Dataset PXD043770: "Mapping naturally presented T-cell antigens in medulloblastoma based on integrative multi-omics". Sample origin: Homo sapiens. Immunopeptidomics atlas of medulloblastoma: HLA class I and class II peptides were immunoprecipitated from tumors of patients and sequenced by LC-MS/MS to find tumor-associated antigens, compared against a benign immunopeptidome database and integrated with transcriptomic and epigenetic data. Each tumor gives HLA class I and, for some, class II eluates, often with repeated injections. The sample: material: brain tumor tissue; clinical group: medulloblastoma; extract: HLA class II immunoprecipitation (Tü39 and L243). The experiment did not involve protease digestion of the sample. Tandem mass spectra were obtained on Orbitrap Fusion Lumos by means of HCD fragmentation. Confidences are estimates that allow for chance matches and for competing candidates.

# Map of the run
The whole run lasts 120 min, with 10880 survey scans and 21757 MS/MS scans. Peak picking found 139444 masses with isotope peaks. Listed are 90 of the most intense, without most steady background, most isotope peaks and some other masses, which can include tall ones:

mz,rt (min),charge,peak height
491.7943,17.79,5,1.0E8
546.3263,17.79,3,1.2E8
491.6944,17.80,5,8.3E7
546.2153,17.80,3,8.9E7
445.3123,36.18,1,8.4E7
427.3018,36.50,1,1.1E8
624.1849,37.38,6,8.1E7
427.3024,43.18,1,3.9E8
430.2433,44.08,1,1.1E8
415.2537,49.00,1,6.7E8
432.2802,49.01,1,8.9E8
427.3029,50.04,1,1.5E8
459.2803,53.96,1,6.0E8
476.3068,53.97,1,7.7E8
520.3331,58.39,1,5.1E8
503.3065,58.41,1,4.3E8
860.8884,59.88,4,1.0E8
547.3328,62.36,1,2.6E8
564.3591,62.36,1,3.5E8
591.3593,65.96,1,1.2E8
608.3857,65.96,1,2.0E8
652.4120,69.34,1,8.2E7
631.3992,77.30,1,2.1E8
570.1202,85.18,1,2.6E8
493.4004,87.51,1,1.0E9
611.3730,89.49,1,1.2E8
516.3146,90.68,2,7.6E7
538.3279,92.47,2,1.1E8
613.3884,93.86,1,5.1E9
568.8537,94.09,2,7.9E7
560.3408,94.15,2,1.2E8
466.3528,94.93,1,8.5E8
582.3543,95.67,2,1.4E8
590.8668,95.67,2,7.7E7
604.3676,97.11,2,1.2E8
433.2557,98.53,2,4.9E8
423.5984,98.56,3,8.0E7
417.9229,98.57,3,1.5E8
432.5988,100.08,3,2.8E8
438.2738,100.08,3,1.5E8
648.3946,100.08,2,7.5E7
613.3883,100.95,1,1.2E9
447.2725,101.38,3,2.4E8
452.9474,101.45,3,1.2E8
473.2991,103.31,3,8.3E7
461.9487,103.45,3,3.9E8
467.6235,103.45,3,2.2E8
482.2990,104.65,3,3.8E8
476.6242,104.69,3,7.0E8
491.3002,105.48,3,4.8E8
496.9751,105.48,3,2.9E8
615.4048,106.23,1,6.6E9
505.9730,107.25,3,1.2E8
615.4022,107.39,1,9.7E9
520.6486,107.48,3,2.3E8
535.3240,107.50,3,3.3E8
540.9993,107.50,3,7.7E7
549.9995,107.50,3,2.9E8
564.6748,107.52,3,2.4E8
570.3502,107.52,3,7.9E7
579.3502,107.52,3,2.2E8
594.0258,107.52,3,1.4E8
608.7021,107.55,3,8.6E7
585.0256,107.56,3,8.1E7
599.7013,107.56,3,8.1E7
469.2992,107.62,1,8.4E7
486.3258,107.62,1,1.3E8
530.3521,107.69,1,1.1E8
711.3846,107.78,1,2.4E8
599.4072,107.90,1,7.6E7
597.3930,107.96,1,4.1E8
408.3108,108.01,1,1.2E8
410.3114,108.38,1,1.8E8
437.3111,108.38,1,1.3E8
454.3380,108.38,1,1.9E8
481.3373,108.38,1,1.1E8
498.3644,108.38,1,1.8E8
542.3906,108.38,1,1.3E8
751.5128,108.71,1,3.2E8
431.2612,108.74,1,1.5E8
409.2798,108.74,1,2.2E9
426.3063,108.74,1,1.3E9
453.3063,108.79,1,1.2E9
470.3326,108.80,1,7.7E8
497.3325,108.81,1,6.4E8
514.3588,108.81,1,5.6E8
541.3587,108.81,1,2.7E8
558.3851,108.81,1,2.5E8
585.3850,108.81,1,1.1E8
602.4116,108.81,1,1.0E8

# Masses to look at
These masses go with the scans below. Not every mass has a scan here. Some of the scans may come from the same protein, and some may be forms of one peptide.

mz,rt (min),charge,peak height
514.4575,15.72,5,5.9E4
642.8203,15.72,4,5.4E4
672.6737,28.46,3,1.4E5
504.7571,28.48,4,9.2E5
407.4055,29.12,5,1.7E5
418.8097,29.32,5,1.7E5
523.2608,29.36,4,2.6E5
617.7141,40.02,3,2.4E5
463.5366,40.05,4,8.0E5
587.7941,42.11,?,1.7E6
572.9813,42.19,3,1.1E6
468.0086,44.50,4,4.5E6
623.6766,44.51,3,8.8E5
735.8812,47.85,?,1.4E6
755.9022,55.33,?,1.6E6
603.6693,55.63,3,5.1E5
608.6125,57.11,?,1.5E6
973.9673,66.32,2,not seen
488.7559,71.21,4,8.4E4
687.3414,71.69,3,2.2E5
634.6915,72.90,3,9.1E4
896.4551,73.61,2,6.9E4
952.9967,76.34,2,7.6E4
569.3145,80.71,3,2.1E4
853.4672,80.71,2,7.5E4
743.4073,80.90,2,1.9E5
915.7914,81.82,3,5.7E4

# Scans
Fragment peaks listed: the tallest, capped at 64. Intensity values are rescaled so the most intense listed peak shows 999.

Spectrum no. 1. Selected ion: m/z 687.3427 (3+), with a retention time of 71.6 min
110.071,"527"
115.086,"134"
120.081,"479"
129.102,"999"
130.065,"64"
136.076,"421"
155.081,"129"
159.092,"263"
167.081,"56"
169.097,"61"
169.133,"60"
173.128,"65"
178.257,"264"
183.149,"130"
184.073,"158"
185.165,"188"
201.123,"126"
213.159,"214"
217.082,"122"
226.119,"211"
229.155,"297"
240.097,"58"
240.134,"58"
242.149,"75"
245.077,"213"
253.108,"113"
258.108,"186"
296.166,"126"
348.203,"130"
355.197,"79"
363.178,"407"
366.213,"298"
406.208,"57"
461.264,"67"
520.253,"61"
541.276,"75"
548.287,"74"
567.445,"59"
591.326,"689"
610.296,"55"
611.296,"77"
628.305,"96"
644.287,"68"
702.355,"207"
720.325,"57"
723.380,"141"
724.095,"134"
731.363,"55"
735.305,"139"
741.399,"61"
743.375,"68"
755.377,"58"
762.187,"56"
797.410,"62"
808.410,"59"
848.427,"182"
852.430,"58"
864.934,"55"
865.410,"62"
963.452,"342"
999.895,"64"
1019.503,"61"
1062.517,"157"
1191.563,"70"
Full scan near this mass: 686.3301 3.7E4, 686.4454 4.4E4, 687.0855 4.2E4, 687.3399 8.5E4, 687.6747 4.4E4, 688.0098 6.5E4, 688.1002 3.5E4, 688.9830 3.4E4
Matches: {"WSGPLSLQEVDEQPQHPL": "99%"}
From: Phosphatidylethanolamine-binding protein 1 (PEBP1, P30086)
Fragment assignments: 110.071 [immonium H] | 159.092 [immonium W] | 229.155 [y2] | 296.166 [y5++] | 348.203 [y3-H2O] | 355.197 [int. SGPL] | 363.178 [int. PQH] | 366.213 [y3] | 541.276 [b5] | 591.326 [y5] | 610.296 [b6-H2O] | 628.305 [b6] | 702.355 [y6-NH3] | 723.380 [b7-H2O] | 741.399 [b7] | 848.427 [y7] | 852.430 [b8-NH3] | 963.452 [y8] | 1062.517 [y9] | 1191.563 [y10]

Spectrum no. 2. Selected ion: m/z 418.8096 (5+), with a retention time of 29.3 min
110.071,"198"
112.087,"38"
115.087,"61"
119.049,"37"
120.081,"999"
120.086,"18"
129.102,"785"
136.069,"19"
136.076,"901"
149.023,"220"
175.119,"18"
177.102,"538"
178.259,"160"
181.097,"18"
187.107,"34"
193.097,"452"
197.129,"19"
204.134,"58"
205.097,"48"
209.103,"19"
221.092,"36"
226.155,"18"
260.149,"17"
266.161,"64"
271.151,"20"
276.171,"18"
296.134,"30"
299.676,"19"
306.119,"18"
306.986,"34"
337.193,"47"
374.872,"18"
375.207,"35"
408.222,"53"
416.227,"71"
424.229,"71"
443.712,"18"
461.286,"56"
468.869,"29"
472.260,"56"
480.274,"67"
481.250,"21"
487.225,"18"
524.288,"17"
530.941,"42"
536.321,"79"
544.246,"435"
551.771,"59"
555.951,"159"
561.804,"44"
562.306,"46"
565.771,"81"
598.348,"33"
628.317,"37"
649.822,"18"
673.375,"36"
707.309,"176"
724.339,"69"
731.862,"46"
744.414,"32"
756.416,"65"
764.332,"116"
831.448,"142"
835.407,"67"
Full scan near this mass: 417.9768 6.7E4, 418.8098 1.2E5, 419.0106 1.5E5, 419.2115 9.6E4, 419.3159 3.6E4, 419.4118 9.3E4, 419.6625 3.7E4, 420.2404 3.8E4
Matches: {"GFGYGGRASDYKSAHKGFKG": "99%"}
From: Myelin basic protein (MBP, P02686)
Fragment assignments: 110.071 [immonium H] | 112.087 [immonium R-NH3] | 120.081 [immonium F] | 136.076 [immonium Y] | 177.102 [a2] | 187.107 [y2-NH3] | 193.097 [int. GY-CO] | 204.134 [y2] | 205.097 [b2] | 209.103 [int. AH] | 221.092 [int. GY] | 260.149 [y5-NH3++] | 266.161 [int. HK] | 271.151 [int. GGR] | 276.171 [int. FK] | 296.134 [int. SAH] | 337.193 [y6++] | 374.872 [y10+++] | 408.222 [y4] | 416.227 [y8++] | 424.229 [int. KSAH] | 461.286 [int. KGFK] | 480.274 [y9++] | 536.321 [y5] | 555.951 [y16+++] | 561.804 [y10++] | 562.306 [y10++ isotope] | 673.375 [y6] | 744.414 [y7] | 831.448 [y8]

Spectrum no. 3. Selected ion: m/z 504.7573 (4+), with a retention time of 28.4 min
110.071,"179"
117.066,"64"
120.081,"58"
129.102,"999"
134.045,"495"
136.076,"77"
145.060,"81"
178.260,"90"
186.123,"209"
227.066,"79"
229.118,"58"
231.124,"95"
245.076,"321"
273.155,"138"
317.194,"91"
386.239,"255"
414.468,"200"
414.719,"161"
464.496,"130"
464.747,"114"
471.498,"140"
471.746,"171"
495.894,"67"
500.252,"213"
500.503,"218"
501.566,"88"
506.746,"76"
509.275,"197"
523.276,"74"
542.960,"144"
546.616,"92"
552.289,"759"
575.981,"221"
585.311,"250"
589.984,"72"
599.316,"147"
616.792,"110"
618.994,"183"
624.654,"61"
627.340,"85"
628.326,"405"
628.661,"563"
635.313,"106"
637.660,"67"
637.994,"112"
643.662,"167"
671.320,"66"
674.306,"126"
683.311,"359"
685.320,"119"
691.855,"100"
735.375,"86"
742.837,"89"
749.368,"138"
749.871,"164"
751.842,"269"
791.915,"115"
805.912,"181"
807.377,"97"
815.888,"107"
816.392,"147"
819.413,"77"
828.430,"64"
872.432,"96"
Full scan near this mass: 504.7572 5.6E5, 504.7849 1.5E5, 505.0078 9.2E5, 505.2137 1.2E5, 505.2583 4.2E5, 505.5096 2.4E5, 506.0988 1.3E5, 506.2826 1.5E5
Matches: {"SGKIKHWNRFRDEVED": "99%"}
From: Testican-2 (SPOCK2, Q92563)
Fragment assignments: 110.071 [immonium H] | 117.066 [a2] | 120.081 [immonium F] | 134.045 [y1] | 145.060 [b2] | 186.123 [int. GK] | 229.118 [int. EV] | 245.076 [y2-H2O] | 273.155 [b3] | 317.194 [b6-H2O++] | 386.239 [b4] | 500.252 [parent-H2O++++] | 500.503 [parent-NH3++++] | 501.566 [y11+++] | 509.275 [b12+++] | 552.289 [b13+++] | 585.311 [b14+++] | 624.654 [y14+++] | 628.326 [b15+++] | 628.661 [b15+++ isotope] | 643.662 [y15+++] | 674.306 [y10-H2O++] | 683.311 [y10++] | 742.837 [y11-H2O++] | 751.842 [y11++] | 807.377 [y12-NH3++] | 815.888 [y12++] | 816.392 [y12++ isotope] | 819.413 [b13-NH3++] | 872.432 [y13++]

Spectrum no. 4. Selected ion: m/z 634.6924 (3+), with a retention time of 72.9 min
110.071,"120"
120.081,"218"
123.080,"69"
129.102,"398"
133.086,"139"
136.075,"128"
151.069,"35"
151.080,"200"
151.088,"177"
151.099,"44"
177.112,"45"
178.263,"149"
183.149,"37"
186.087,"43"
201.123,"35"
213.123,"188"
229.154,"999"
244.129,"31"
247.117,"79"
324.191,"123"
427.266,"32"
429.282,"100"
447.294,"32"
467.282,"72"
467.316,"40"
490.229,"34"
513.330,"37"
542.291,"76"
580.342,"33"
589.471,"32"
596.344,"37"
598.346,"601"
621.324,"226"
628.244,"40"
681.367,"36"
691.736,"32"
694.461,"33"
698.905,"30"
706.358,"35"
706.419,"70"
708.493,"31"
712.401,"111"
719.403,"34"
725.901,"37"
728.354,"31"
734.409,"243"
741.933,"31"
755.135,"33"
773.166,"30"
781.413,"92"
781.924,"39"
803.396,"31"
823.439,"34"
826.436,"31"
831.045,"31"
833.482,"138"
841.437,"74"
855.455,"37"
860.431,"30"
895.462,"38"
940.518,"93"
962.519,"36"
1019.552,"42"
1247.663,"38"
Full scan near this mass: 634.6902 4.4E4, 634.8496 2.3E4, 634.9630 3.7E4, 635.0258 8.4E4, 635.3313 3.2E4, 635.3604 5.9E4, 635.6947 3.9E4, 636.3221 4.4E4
Matches: {"KSYEIIVEGIDKGQLPL": "90%"}
From: Protocadherin alpha-4 (PCDHA4, Q9UN74)
Fragment assignments: 136.075 [immonium Y] | 229.154 [y2] | 427.266 [int. KGQL] | 490.229 [b4-H2O] | 621.324 [b5] | 734.409 [b6] | 833.482 [b7] | 962.519 [b8] | 1019.552 [b9] | 1247.663 [b11]

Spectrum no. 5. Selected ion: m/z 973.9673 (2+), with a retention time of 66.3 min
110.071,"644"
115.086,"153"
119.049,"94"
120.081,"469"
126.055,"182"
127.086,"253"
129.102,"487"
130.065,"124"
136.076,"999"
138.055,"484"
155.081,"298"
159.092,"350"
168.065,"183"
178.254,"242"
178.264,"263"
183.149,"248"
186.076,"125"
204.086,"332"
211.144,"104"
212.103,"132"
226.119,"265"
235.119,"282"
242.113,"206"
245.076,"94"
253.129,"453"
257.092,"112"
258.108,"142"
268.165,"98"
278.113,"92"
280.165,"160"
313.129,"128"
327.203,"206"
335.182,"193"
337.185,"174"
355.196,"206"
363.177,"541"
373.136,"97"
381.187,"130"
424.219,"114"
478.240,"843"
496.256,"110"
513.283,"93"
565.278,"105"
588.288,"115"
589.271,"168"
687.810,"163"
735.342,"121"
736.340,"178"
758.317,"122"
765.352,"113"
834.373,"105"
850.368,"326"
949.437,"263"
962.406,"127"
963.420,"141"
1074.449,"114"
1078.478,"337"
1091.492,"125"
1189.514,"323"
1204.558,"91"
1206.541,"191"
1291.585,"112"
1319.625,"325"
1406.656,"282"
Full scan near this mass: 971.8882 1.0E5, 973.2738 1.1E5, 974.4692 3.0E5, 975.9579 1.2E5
Relative to scan 1, the neutral mass is about 113.09 Da lighter. Moved by the same mass: that scan's y3 to 253.129 (y2 here), y5 to 478.240 (y4 here), y7 to 735.342 (y6 here), y8 to 850.368 (y7 here), y9 to 949.437 (y8 here).
Matches: {"WSGPLSLQEVDEQPQHP": "99%"}
From: Phosphatidylethanolamine-binding protein 1 (PEBP1, P30086)
Fragment assignments: 110.071 [immonium H] | 159.092 [immonium W] | 235.119 [y2-H2O] | 242.113 [int. SGP] | 253.129 [y2] | 268.165 [int. GPL] | 313.129 [b3-H2O] | 355.196 [int. SGPL] | 363.177 [y3-H2O] | 373.136 [int. DEQ] | 381.187 [y3] | 478.240 [y4] | 589.271 [y5-NH3] | 735.342 [y6] | 850.368 [y7] | 949.437 [y8] | 1078.478 [y9] | 1189.514 [y10-NH3] | 1206.541 [y10] | 1319.625 [y11] | 1406.656 [y12]

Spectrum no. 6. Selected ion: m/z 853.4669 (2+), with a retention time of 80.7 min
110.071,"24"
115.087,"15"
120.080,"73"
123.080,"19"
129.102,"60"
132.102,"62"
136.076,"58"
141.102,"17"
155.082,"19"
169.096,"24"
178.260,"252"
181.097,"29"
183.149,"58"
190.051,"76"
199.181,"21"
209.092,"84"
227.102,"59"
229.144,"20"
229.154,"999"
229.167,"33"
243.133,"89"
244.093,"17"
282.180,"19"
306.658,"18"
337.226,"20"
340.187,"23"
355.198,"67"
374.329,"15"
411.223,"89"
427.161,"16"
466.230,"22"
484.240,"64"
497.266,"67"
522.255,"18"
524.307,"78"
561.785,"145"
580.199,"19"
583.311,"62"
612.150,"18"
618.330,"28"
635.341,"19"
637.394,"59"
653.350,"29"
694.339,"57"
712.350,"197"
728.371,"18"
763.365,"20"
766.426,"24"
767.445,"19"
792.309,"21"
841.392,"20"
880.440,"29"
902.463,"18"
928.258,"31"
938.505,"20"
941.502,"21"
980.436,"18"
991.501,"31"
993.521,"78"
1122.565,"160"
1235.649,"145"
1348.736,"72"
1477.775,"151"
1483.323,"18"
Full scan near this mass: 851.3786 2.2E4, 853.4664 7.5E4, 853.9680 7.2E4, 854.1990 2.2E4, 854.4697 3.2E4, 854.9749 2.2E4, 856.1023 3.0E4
Matches: {"PEKEVEPALELLEPI": "99%"}
From: Rab GDP dissociation inhibitor alpha (GDI1, P31150)
Fragment assignments: 132.102 [y1] | 141.102 [int. PA-CO] | 169.096 [int. PA] | 209.092 [b2-H2O] | 227.102 [b2] | 229.154 [y2] | 243.133 [int. LE] | 282.180 [int. PAL] | 340.187 [y3-H2O] | 355.198 [b3] | 411.223 [int. EPAL] | 466.230 [b4-H2O] | 484.240 [b4] | 497.266 [b9++] | 524.307 [int. PALEL] | 561.785 [b10++] | 583.311 [b5] | 618.330 [b11++] | 637.394 [int. PALELL] | 694.339 [b6-H2O] | 712.350 [b6] | 880.440 [b8] | 993.521 [b9] | 1122.565 [b10] | 1235.649 [b11] | 1348.736 [b12] | 1477.775 [b13]

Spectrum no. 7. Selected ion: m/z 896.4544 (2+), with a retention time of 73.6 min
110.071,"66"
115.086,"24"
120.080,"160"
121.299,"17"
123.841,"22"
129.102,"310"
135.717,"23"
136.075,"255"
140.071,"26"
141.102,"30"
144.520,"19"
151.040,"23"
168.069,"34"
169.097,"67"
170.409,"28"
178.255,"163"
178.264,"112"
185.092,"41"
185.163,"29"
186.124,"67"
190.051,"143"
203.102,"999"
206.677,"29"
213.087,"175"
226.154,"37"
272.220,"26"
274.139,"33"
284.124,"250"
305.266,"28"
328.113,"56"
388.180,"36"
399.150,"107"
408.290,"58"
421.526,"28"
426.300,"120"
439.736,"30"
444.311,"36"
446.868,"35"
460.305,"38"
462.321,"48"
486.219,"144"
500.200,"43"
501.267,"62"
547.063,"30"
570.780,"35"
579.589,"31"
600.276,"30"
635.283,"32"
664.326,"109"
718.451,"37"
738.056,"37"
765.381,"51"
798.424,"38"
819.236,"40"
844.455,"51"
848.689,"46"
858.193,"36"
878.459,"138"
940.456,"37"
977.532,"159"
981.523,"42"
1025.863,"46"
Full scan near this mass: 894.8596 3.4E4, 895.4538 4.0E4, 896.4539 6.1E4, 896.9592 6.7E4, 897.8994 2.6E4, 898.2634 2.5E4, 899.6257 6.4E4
Matches: {"DSGKLYTLVLTDPDAPS": "99%"}
From: Phosphatidylethanolamine-binding protein 1 (PEBP1, P30086)
Fragment assignments: 136.075 [immonium Y] | 141.102 [int. AP-CO] | 169.097 [int. AP] | 185.092 [y2-H2O] | 186.124 [int. GK] | 203.102 [y2] | 213.087 [int. DP] | 274.139 [y3] | 284.124 [int. PDA] | 328.113 [int. DPD] | 388.180 [b4] | 399.150 [int. DPDA] | 439.736 [b8++] | 486.219 [y5] | 501.267 [b5] | 664.326 [b6] | 765.381 [b7] | 878.459 [b8] | 977.532 [b9]

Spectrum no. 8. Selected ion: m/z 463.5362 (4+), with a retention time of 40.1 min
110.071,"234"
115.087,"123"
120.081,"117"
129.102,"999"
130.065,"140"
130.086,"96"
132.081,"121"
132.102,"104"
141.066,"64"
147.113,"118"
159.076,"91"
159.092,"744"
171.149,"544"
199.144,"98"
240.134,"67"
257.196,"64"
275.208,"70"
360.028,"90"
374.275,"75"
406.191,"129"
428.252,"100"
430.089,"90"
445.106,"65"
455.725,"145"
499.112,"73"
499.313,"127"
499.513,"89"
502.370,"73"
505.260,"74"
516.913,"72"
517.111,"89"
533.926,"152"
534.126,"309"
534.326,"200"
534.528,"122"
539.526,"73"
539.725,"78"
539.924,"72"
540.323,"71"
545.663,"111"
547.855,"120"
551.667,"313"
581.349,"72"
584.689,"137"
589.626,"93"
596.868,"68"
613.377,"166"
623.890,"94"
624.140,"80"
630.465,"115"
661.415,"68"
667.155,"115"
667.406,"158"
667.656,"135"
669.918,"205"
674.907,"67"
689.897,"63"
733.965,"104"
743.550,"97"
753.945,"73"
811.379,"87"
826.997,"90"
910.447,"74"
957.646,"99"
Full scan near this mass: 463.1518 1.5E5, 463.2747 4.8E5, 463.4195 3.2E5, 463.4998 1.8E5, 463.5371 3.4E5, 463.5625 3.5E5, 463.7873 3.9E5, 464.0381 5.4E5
Matches: {"VVGEKIMHDVIKKVKK": "99%"}
From: Syntaxin-binding protein 1 (STXBP1, P61764)
Fragment assignments: 110.071 [immonium H] | 129.102 [y1-H2O] | 130.086 [y1-NH3] | 147.113 [y1] | 171.149 [a2] | 199.144 [b2] | 257.196 [y2-H2O] | 275.208 [y2] | 374.275 [y3] | 428.252 [int. GEKI] | 502.370 [y4] | 505.260 [b9++] | 547.855 [y9++] | 551.667 [y14+++] | 584.689 [y15+++] | 613.377 [y10++] | 630.465 [y5] | 669.918 [y11++] | 733.965 [y12++] | 743.550 [y6] | 826.997 [y14++] | 957.646 [y8]

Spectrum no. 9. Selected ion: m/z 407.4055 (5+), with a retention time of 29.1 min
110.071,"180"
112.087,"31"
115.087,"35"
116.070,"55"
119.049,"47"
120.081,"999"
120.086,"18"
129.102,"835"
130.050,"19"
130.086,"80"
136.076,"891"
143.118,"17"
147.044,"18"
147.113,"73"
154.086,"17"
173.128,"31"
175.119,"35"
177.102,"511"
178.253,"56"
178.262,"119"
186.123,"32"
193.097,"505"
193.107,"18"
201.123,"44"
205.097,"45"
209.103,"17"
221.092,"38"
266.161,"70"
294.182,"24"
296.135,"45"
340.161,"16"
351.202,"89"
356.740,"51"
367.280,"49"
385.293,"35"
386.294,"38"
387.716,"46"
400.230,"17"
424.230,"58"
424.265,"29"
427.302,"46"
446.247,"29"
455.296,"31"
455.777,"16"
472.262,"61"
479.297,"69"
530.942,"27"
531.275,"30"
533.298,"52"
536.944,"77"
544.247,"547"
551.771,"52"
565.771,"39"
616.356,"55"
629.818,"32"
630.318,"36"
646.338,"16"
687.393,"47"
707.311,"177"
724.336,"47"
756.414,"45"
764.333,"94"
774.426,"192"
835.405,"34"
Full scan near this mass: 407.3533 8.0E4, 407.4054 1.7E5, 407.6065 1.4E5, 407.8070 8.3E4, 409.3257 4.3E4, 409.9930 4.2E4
Relative to scan 2, the neutral mass is about 57.02 Da lighter. Shared peaks include scan 2's b2. Moved by the same mass: scan 2's y2 to 147.113 (y1 here), y4 to 351.202 (y3 here), y5 to 479.297 (y4 here), y6 to 616.356 (y5 here), y7 to 687.393 (y6 here).
Matches: {"GFGYGGRASDYKSAHKGFK": "99%"}
From: Myelin basic protein (MBP, P02686)
Fragment assignments: 110.071 [immonium H] | 112.087 [immonium R-NH3] | 120.081 [immonium F] | 129.102 [y1-H2O] | 130.086 [y1-NH3] | 136.076 [immonium Y] | 147.113 [y1] | 177.102 [a2] | 186.123 [int. KG] | 193.097 [int. GY-CO] | 205.097 [b2] | 209.103 [int. AH] | 221.092 [int. GY] | 266.161 [int. HK] | 294.182 [y2] | 296.135 [int. SAH] | 351.202 [y3] | 387.716 [y7++] | 424.230 [int. KSAH] | 479.297 [y4] | 533.298 [y9++] | 536.944 [y15+++] | 616.356 [y5] | 687.393 [y6] | 756.414 [y7-H2O] | 774.426 [y7]

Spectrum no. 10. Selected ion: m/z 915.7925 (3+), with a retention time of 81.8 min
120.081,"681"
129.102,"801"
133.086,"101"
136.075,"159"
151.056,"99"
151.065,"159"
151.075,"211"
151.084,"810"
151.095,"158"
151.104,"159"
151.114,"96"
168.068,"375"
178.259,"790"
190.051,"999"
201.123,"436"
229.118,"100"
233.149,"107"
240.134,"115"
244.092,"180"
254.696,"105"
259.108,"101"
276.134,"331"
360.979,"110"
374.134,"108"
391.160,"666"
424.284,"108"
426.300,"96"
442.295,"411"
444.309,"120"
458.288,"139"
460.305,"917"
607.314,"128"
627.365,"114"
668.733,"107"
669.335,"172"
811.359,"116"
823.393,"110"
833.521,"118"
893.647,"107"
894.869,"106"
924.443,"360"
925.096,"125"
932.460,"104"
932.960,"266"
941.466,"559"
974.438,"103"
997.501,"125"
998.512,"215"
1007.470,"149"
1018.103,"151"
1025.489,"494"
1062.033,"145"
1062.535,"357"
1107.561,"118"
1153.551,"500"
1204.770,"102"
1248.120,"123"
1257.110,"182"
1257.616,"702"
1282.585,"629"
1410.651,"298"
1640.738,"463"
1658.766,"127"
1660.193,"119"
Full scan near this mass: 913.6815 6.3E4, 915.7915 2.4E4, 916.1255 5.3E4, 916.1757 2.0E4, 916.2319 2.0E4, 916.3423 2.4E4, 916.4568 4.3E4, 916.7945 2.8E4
Matches: {"[Acetyl]-AAPEERDLTQEQTEKLLQFQDLT": "90%"}
From: FAS-associated factor 2 (FAF2, Q96CS3)
Fragment assignments: 120.081 [immonium F] | 233.149 [y2] | 391.160 [int. FQD] | 811.359 [b7] | 924.443 [b8] | 932.460 [b16-H2O++] | 941.466 [b16++] | 997.501 [a9] | 1007.470 [b9-H2O] | 1025.489 [b9] | 1062.033 [b18++] | 1062.535 [b18++ isotope] | 1153.551 [b10] | 1257.110 [b21++] | 1282.585 [b11] | 1410.651 [b12] | 1640.738 [b14]

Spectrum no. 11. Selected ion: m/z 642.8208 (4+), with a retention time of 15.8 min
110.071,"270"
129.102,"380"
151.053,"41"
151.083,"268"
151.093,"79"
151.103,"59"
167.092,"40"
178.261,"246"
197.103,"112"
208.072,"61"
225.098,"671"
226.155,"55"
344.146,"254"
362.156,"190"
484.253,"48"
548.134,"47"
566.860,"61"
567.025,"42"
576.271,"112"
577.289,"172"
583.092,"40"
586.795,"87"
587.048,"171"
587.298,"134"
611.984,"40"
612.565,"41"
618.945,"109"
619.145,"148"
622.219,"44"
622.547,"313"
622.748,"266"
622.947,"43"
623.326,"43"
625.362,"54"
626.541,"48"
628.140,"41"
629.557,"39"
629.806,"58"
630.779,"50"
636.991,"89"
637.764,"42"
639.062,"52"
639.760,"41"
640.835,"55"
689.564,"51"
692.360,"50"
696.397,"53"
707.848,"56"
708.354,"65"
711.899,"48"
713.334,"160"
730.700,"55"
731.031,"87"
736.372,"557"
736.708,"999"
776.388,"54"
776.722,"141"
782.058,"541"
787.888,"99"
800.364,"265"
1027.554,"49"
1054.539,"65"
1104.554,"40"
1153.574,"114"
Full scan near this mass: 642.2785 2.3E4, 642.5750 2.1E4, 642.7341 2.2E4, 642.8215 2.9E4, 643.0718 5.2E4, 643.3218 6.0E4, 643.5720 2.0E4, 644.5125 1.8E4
Matches: {"SHHPARTAHYGSLPQKSHGRTQD": "90%"}
From: Myelin basic protein (MBP, P02686)
Fragment assignments: 110.071 [immonium H] | 197.103 [a2] | 225.098 [b2] | 344.146 [b3-H2O] | 362.156 [b3] | 576.271 [y5] | 577.289 [y10++] | 586.795 [y21++++] | 587.048 [y21++++ isotope] | 587.298 [y21++++ 2nd isotope] | 708.354 [b13++] | 713.334 [y6] | 736.372 [y20+++] | 736.708 [y20+++ isotope] | 782.058 [y21+++] | 800.364 [y7] | 1153.574 [y10]

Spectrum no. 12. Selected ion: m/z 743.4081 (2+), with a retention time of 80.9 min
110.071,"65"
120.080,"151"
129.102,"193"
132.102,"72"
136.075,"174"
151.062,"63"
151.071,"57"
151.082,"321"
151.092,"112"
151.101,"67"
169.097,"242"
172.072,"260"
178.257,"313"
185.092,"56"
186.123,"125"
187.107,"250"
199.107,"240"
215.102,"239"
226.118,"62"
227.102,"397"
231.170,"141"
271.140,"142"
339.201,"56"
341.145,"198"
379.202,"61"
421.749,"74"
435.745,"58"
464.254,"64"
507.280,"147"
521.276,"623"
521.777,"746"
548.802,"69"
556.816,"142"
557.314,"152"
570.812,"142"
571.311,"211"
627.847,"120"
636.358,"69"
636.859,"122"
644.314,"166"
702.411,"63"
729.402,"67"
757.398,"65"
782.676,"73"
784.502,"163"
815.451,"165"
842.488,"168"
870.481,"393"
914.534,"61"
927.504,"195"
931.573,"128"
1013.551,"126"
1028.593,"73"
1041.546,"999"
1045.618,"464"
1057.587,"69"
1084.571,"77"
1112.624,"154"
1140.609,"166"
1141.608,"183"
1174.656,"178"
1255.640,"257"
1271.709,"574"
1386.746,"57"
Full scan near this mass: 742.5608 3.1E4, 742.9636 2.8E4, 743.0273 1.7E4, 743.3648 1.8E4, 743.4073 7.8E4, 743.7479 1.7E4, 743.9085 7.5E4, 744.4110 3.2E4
Matches: {"VDPENFRLLGNVL": "99%"}
From: Hemoglobin subunit beta (HBB, P68871) (or a close relative)
Fragment assignments: 120.080 [immonium F] | 132.102 [y1] | 187.107 [a2] | 215.102 [b2] | 231.170 [y2] | 271.140 [int. GNV] | 341.145 [int. PEN] | 627.847 [y11-NH3++] | 636.358 [y11++] | 644.314 [int. PENFR] | 757.398 [int. PENFRL] | 784.502 [y7] | 931.573 [y8] | 1028.593 [y9-NH3] | 1045.618 [y9] | 1084.571 [b9] | 1141.608 [b10] | 1174.656 [y10] | 1255.640 [b11] | 1271.709 [y11] | 1386.746 [y12]

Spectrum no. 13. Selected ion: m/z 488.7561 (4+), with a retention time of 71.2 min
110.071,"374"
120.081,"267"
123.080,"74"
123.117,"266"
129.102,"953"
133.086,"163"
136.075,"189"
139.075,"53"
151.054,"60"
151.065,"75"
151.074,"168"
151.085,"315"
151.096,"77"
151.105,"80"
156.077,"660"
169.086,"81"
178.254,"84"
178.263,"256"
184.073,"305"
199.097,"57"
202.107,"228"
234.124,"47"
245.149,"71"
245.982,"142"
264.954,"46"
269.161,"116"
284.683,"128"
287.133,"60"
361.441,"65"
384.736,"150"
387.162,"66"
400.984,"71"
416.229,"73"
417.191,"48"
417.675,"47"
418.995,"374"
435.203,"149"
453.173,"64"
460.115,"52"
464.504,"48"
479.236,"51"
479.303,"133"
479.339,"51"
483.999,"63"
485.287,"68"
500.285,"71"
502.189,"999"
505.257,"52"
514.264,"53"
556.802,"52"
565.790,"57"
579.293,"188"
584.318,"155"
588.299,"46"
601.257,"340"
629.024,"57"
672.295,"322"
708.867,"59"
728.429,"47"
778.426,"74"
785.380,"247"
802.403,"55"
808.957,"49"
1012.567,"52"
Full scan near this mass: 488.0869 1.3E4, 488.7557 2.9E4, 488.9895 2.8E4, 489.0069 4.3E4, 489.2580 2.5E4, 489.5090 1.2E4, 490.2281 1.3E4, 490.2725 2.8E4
Matches: {"DRDDVALKNFAKYFLH": "99%"}
From: Ferritin heavy chain (FTH1, P02794)
Fragment assignments: 110.071 [immonium H] | 120.081 [immonium F] | 136.075 [immonium Y] | 156.077 [y1] | 269.161 [y2] | 387.162 [b3] | 416.229 [y3] | 502.189 [b4] | 505.257 [b9-H2O++] | 514.264 [b9++] | 579.293 [y4] | 584.318 [y9++] | 601.257 [b5] | 672.295 [b6] | 778.426 [y6] | 785.380 [b7]

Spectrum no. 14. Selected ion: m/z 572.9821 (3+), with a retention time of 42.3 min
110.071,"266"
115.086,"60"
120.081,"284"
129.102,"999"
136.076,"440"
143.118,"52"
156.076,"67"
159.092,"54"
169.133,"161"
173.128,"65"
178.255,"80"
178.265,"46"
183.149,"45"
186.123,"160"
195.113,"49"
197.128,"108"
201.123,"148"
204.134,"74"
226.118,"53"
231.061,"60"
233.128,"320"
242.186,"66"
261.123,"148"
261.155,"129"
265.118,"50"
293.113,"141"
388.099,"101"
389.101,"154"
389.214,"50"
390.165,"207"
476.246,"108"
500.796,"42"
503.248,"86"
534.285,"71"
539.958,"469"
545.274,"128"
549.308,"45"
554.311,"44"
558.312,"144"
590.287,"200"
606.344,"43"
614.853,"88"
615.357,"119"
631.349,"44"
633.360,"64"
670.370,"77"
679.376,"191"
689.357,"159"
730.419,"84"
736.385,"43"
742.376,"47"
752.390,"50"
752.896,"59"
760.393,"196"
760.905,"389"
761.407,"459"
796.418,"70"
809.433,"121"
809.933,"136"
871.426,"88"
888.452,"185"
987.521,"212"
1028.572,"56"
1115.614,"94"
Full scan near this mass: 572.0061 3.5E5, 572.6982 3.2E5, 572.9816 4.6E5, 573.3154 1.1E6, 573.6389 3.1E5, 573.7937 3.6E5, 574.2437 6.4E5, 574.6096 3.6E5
Matches: {"VPYEIKVQAVNSQGKG": "99%"}
From: Neural cell adhesion molecule L1 (L1CAM, P32004)
Fragment assignments: 136.076 [immonium Y] | 169.133 [a2] | 186.123 [y2-H2O] | 195.113 [y4++] | 197.128 [b2] | 204.134 [y2] | 261.155 [y3] | 389.214 [y4] | 390.165 [int. PYE] | 476.246 [y5] | 503.248 [int. PYEI] | 539.958 [y15+++] | 549.308 [y11-H2O++] | 558.312 [y11++] | 590.287 [y6] | 606.344 [y12-NH3++] | 614.853 [y12++] | 615.357 [y12++ isotope] | 631.349 [int. PYEIK] | 670.370 [y13-H2O++] | 679.376 [y13++] | 689.357 [y7] | 730.419 [b6] | 742.376 [y8-H2O] | 752.390 [y14-NH3++] | 752.896 [y14-NH3++ isotope] | 760.393 [y8] | 760.905 [y14++] | 761.407 [y14++ isotope] | 809.433 [y15++] | 809.933 [y15++ isotope] | 871.426 [y9-NH3] | 888.452 [y9] | 987.521 [y10] | 1028.572 [b9] | 1115.614 [y11]

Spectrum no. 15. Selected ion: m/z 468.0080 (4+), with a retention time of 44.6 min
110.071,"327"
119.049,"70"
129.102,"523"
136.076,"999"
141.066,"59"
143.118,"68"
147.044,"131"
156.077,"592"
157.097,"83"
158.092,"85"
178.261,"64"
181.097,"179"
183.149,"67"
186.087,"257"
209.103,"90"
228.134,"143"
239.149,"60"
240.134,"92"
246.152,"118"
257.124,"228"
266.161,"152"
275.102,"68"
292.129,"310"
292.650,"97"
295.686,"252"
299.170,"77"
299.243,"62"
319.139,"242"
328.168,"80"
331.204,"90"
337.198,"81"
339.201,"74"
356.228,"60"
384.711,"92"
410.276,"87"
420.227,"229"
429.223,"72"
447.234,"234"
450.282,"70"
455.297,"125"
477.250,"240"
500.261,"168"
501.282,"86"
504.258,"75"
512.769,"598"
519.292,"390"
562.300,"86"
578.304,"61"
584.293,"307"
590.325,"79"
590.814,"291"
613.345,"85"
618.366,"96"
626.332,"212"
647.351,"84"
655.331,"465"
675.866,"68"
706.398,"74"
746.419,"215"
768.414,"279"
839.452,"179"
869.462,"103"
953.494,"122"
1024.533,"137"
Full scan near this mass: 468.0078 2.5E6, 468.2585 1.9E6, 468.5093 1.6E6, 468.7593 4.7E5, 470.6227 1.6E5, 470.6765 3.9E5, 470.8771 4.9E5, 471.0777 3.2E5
Matches: {"YQKVVAGVANALAHKYH": "99%"}
From: Hemoglobin subunit beta (HBB, P68871) (or a close relative)
Fragment assignments: 110.071 [immonium H] | 129.102 [int. GV-CO] | 136.076 [immonium Y] | 156.077 [y1] | 157.097 [int. GV] | 158.092 [int. AN-CO] | 186.087 [int. AN] | 209.103 [int. AH] | 228.134 [int. VAG] | 257.124 [int. ANA] | 266.161 [int. HK] | 275.102 [b2-NH3] | 292.129 [b2] | 292.650 [y4++] | 299.170 [int. NAL] | 319.139 [y2] | 328.168 [y5++] | 337.198 [int. AHK] | 356.228 [int. QKV] | 384.711 [y6++] | 420.227 [b3] | 429.223 [y3-H2O] | 447.234 [y3] | 450.282 [int. LAHK] | 455.297 [int. QKVV] | 477.250 [y8++] | 500.261 [int. AHKY] | 501.282 [b4-H2O] | 504.258 [y9-NH3++] | 512.769 [y9++] | 519.292 [b4] | 562.300 [y10++] | 584.293 [y4] | 590.814 [y11++] | 618.366 [b5] | 626.332 [y12++] | 655.331 [y5] | 675.866 [y13++] | 746.419 [b7] | 768.414 [y6] | 839.452 [y7] | 953.494 [y8] | 1024.533 [y9]

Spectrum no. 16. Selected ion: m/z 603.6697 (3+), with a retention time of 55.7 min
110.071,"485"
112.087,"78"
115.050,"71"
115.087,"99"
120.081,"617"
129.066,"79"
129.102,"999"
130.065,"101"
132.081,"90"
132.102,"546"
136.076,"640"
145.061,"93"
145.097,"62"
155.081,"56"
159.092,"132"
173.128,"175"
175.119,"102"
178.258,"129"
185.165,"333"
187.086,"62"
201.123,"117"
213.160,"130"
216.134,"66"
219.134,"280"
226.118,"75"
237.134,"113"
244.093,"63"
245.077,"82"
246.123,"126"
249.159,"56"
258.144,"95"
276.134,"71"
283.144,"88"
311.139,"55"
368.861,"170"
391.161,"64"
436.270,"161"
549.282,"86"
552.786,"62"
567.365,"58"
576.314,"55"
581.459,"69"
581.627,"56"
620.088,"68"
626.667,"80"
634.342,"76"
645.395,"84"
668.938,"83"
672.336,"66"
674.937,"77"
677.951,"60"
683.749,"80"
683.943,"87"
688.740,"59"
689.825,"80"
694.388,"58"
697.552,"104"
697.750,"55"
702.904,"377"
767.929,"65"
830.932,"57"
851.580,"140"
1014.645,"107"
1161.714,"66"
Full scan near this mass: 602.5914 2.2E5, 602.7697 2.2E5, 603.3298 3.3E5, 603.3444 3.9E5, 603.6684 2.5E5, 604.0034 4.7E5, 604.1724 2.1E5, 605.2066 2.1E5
Matches: {"IVQKRIIYFQDEGSL": "99%"}
From: Spondin-1 (SPON1, Q9HCB6)
Fragment assignments: 112.087 [immonium R-NH3] | 120.081 [immonium F] | 132.102 [y1] | 136.076 [immonium Y] | 145.061 [int. GS] | 185.165 [a2] | 201.123 [y2-H2O] | 213.160 [b2] | 219.134 [y2] | 244.093 [int. QD] | 245.077 [int. DE] | 258.144 [y3-H2O] | 276.134 [int. FQ] | 283.144 [int. YF-CO] | 311.139 [int. YF] | 391.161 [int. FQD] | 645.395 [b10++] | 694.388 [b11-NH3++] | 702.904 [b11++] | 830.932 [b14-NH3++] | 851.580 [b7] | 1014.645 [b8] | 1161.714 [b9]

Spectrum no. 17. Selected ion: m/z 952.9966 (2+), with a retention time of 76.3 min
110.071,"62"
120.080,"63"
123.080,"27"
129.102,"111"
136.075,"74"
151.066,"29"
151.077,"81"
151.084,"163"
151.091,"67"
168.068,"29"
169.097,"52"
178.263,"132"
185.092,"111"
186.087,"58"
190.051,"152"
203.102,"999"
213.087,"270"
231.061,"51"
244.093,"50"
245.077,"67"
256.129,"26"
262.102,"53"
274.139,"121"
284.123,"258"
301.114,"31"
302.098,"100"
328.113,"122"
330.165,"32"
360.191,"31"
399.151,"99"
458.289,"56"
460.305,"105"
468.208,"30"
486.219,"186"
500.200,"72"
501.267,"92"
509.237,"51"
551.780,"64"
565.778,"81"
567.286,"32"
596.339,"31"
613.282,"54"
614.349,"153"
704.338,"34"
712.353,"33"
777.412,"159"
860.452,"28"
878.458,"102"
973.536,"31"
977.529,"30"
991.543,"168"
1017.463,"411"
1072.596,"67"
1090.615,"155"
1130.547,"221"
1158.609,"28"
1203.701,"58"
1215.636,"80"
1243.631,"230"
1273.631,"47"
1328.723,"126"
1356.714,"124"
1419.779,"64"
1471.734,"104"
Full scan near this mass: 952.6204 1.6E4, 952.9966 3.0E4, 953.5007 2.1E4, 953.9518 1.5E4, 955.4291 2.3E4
Against scan 7, this peptide measures about 113.08 Da heavier. Shared peaks include scan 7's y2, y3 and y5. Moved by the same mass: scan 7's b4 to 501.267 (b5 here), b5 to 614.349 (b6 here), b6 to 777.412 (b7 here), b7 to 878.458 (b8 here), b8 to 991.543 (b9 here).
Matches: {"LDSGKLYTLVLTDPDAPS": "99%"}
From: Phosphatidylethanolamine-binding protein 1 (PEBP1, P30086)
Fragment assignments: 136.075 [immonium Y] | 185.092 [y2-H2O] | 203.102 [y2] | 256.129 [y3-H2O] | 274.139 [y3] | 284.123 [int. PDA] | 328.113 [int. DPD] | 330.165 [int. LTD] | 399.151 [int. DPDA] | 468.208 [y5-H2O] | 486.219 [y5] | 501.267 [b5] | 596.339 [b6-H2O] | 614.349 [b6] | 777.412 [b7] | 860.452 [b8-H2O] | 878.458 [b8] | 973.536 [b9-H2O] | 991.543 [b9] | 1072.596 [b10-H2O] | 1090.615 [b10] | 1203.701 [b11] | 1273.631 [y12-H2O] | 1419.779 [b13]

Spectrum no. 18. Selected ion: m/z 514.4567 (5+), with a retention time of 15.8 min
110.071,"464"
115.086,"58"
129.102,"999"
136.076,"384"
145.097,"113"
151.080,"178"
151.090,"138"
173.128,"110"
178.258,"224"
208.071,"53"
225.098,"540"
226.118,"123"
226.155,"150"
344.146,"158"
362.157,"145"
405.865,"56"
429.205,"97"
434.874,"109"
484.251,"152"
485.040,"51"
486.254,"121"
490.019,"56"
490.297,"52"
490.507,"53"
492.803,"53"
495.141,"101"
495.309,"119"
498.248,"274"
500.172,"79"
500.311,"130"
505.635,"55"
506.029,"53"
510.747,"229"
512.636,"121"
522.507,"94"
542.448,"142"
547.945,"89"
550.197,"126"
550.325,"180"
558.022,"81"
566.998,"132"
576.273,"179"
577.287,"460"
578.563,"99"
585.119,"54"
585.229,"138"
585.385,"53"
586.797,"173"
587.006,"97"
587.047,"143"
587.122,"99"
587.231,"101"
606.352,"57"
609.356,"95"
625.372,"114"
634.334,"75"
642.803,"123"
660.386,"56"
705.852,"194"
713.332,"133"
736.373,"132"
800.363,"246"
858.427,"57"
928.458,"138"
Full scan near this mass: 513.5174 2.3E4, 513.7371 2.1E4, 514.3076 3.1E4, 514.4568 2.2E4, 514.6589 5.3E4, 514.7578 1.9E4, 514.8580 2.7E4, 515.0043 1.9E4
Same neutral mass as scan 11, at another charge and at about the same time. The peaks in common include scan 11's b2, b3, y5, y6, y7, y10++ and y20+++.
Matches: {"SHHPARTAHYGSLPQKSHGRTQD": "99%"}
From: Myelin basic protein (MBP, P02686)
Fragment assignments: 110.071 [immonium H] | 136.076 [immonium Y] | 225.098 [b2] | 344.146 [b3-H2O] | 362.157 [b3] | 405.865 [b11+++] | 434.874 [b12+++] | 498.248 [b9++] | 576.273 [y5] | 577.287 [y10++] | 642.803 [b12-H2O++] | 705.852 [y13++] | 713.332 [y6] | 736.373 [y20+++] | 800.363 [y7] | 858.427 [b8] | 928.458 [y8]

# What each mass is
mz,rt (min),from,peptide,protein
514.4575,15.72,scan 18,SHHPARTAHYGSLPQKSHGRTQD,MBP
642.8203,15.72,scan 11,SHHPARTAHYGSLPQKSHGRTQD,MBP
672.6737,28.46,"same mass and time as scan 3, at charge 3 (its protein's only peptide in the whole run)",SGKIKHWNRFRDEVED,SPOCK2 (rests on one peptide)
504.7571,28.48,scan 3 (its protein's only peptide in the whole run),SGKIKHWNRFRDEVED,SPOCK2 (rests on one peptide)
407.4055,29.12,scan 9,GFGYGGRASDYKSAHKGFK,MBP
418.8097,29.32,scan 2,GFGYGGRASDYKSAHKGFKG,MBP
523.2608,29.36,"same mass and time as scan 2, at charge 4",GFGYGGRASDYKSAHKGFKG,MBP
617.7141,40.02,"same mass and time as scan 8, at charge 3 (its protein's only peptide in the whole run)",VVGEKIMHDVIKKVKK,STXBP1 (rests on one peptide)
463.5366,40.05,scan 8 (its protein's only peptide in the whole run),VVGEKIMHDVIKKVKK,STXBP1 (rests on one peptide)
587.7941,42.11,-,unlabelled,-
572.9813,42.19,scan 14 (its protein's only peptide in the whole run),VPYEIKVQAVNSQGKG,L1CAM (rests on one peptide)
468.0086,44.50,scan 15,YQKVVAGVANALAHKYH,HBB (or a close relative)
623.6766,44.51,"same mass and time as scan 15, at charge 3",YQKVVAGVANALAHKYH,HBB (or a close relative)
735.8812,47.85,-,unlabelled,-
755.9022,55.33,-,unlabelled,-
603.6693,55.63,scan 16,IVQKRIIYFQDEGSL,SPON1
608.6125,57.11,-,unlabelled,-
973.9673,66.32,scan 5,WSGPLSLQEVDEQPQHP,PEBP1
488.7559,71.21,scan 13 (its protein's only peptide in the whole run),DRDDVALKNFAKYFLH,FTH1 (rests on one peptide)
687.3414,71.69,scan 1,WSGPLSLQEVDEQPQHPL,PEBP1
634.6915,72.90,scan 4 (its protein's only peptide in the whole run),KSYEIIVEGIDKGQLPL,PCDHA4 (rests on one peptide)
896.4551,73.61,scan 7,DSGKLYTLVLTDPDAPS,PEBP1
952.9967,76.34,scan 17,LDSGKLYTLVLTDPDAPS,PEBP1
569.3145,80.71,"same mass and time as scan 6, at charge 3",PEKEVEPALELLEPI,GDI1
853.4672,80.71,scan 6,PEKEVEPALELLEPI,GDI1
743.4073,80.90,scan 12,VDPENFRLLGNVL,HBB (or a close relative)
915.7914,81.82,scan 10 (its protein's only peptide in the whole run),[Acetyl]-AAPEERDLTQEQTEKLLQFQDLT,FAF2 (rests on one peptide)

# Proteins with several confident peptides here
- Scans 1, 5, 7 and 17: 4 peptides of Phosphatidylethanolamine-binding protein 1 (PEBP1, P30086). These scans cover residues 8-25 and 58-75 of its 187 residues.
- Scans 2, 9, 11 and 18: 3 peptides of Myelin basic protein (MBP, P02686). These scans cover residues 194-216 and 258-277 of its 304 residues.
- Scans 12 and 15: 2 peptides of Hemoglobin subunit beta (HBB, P68871). These scans cover residues 99-111 and 131-147 of its 147 residues. Each could also come from a close relative.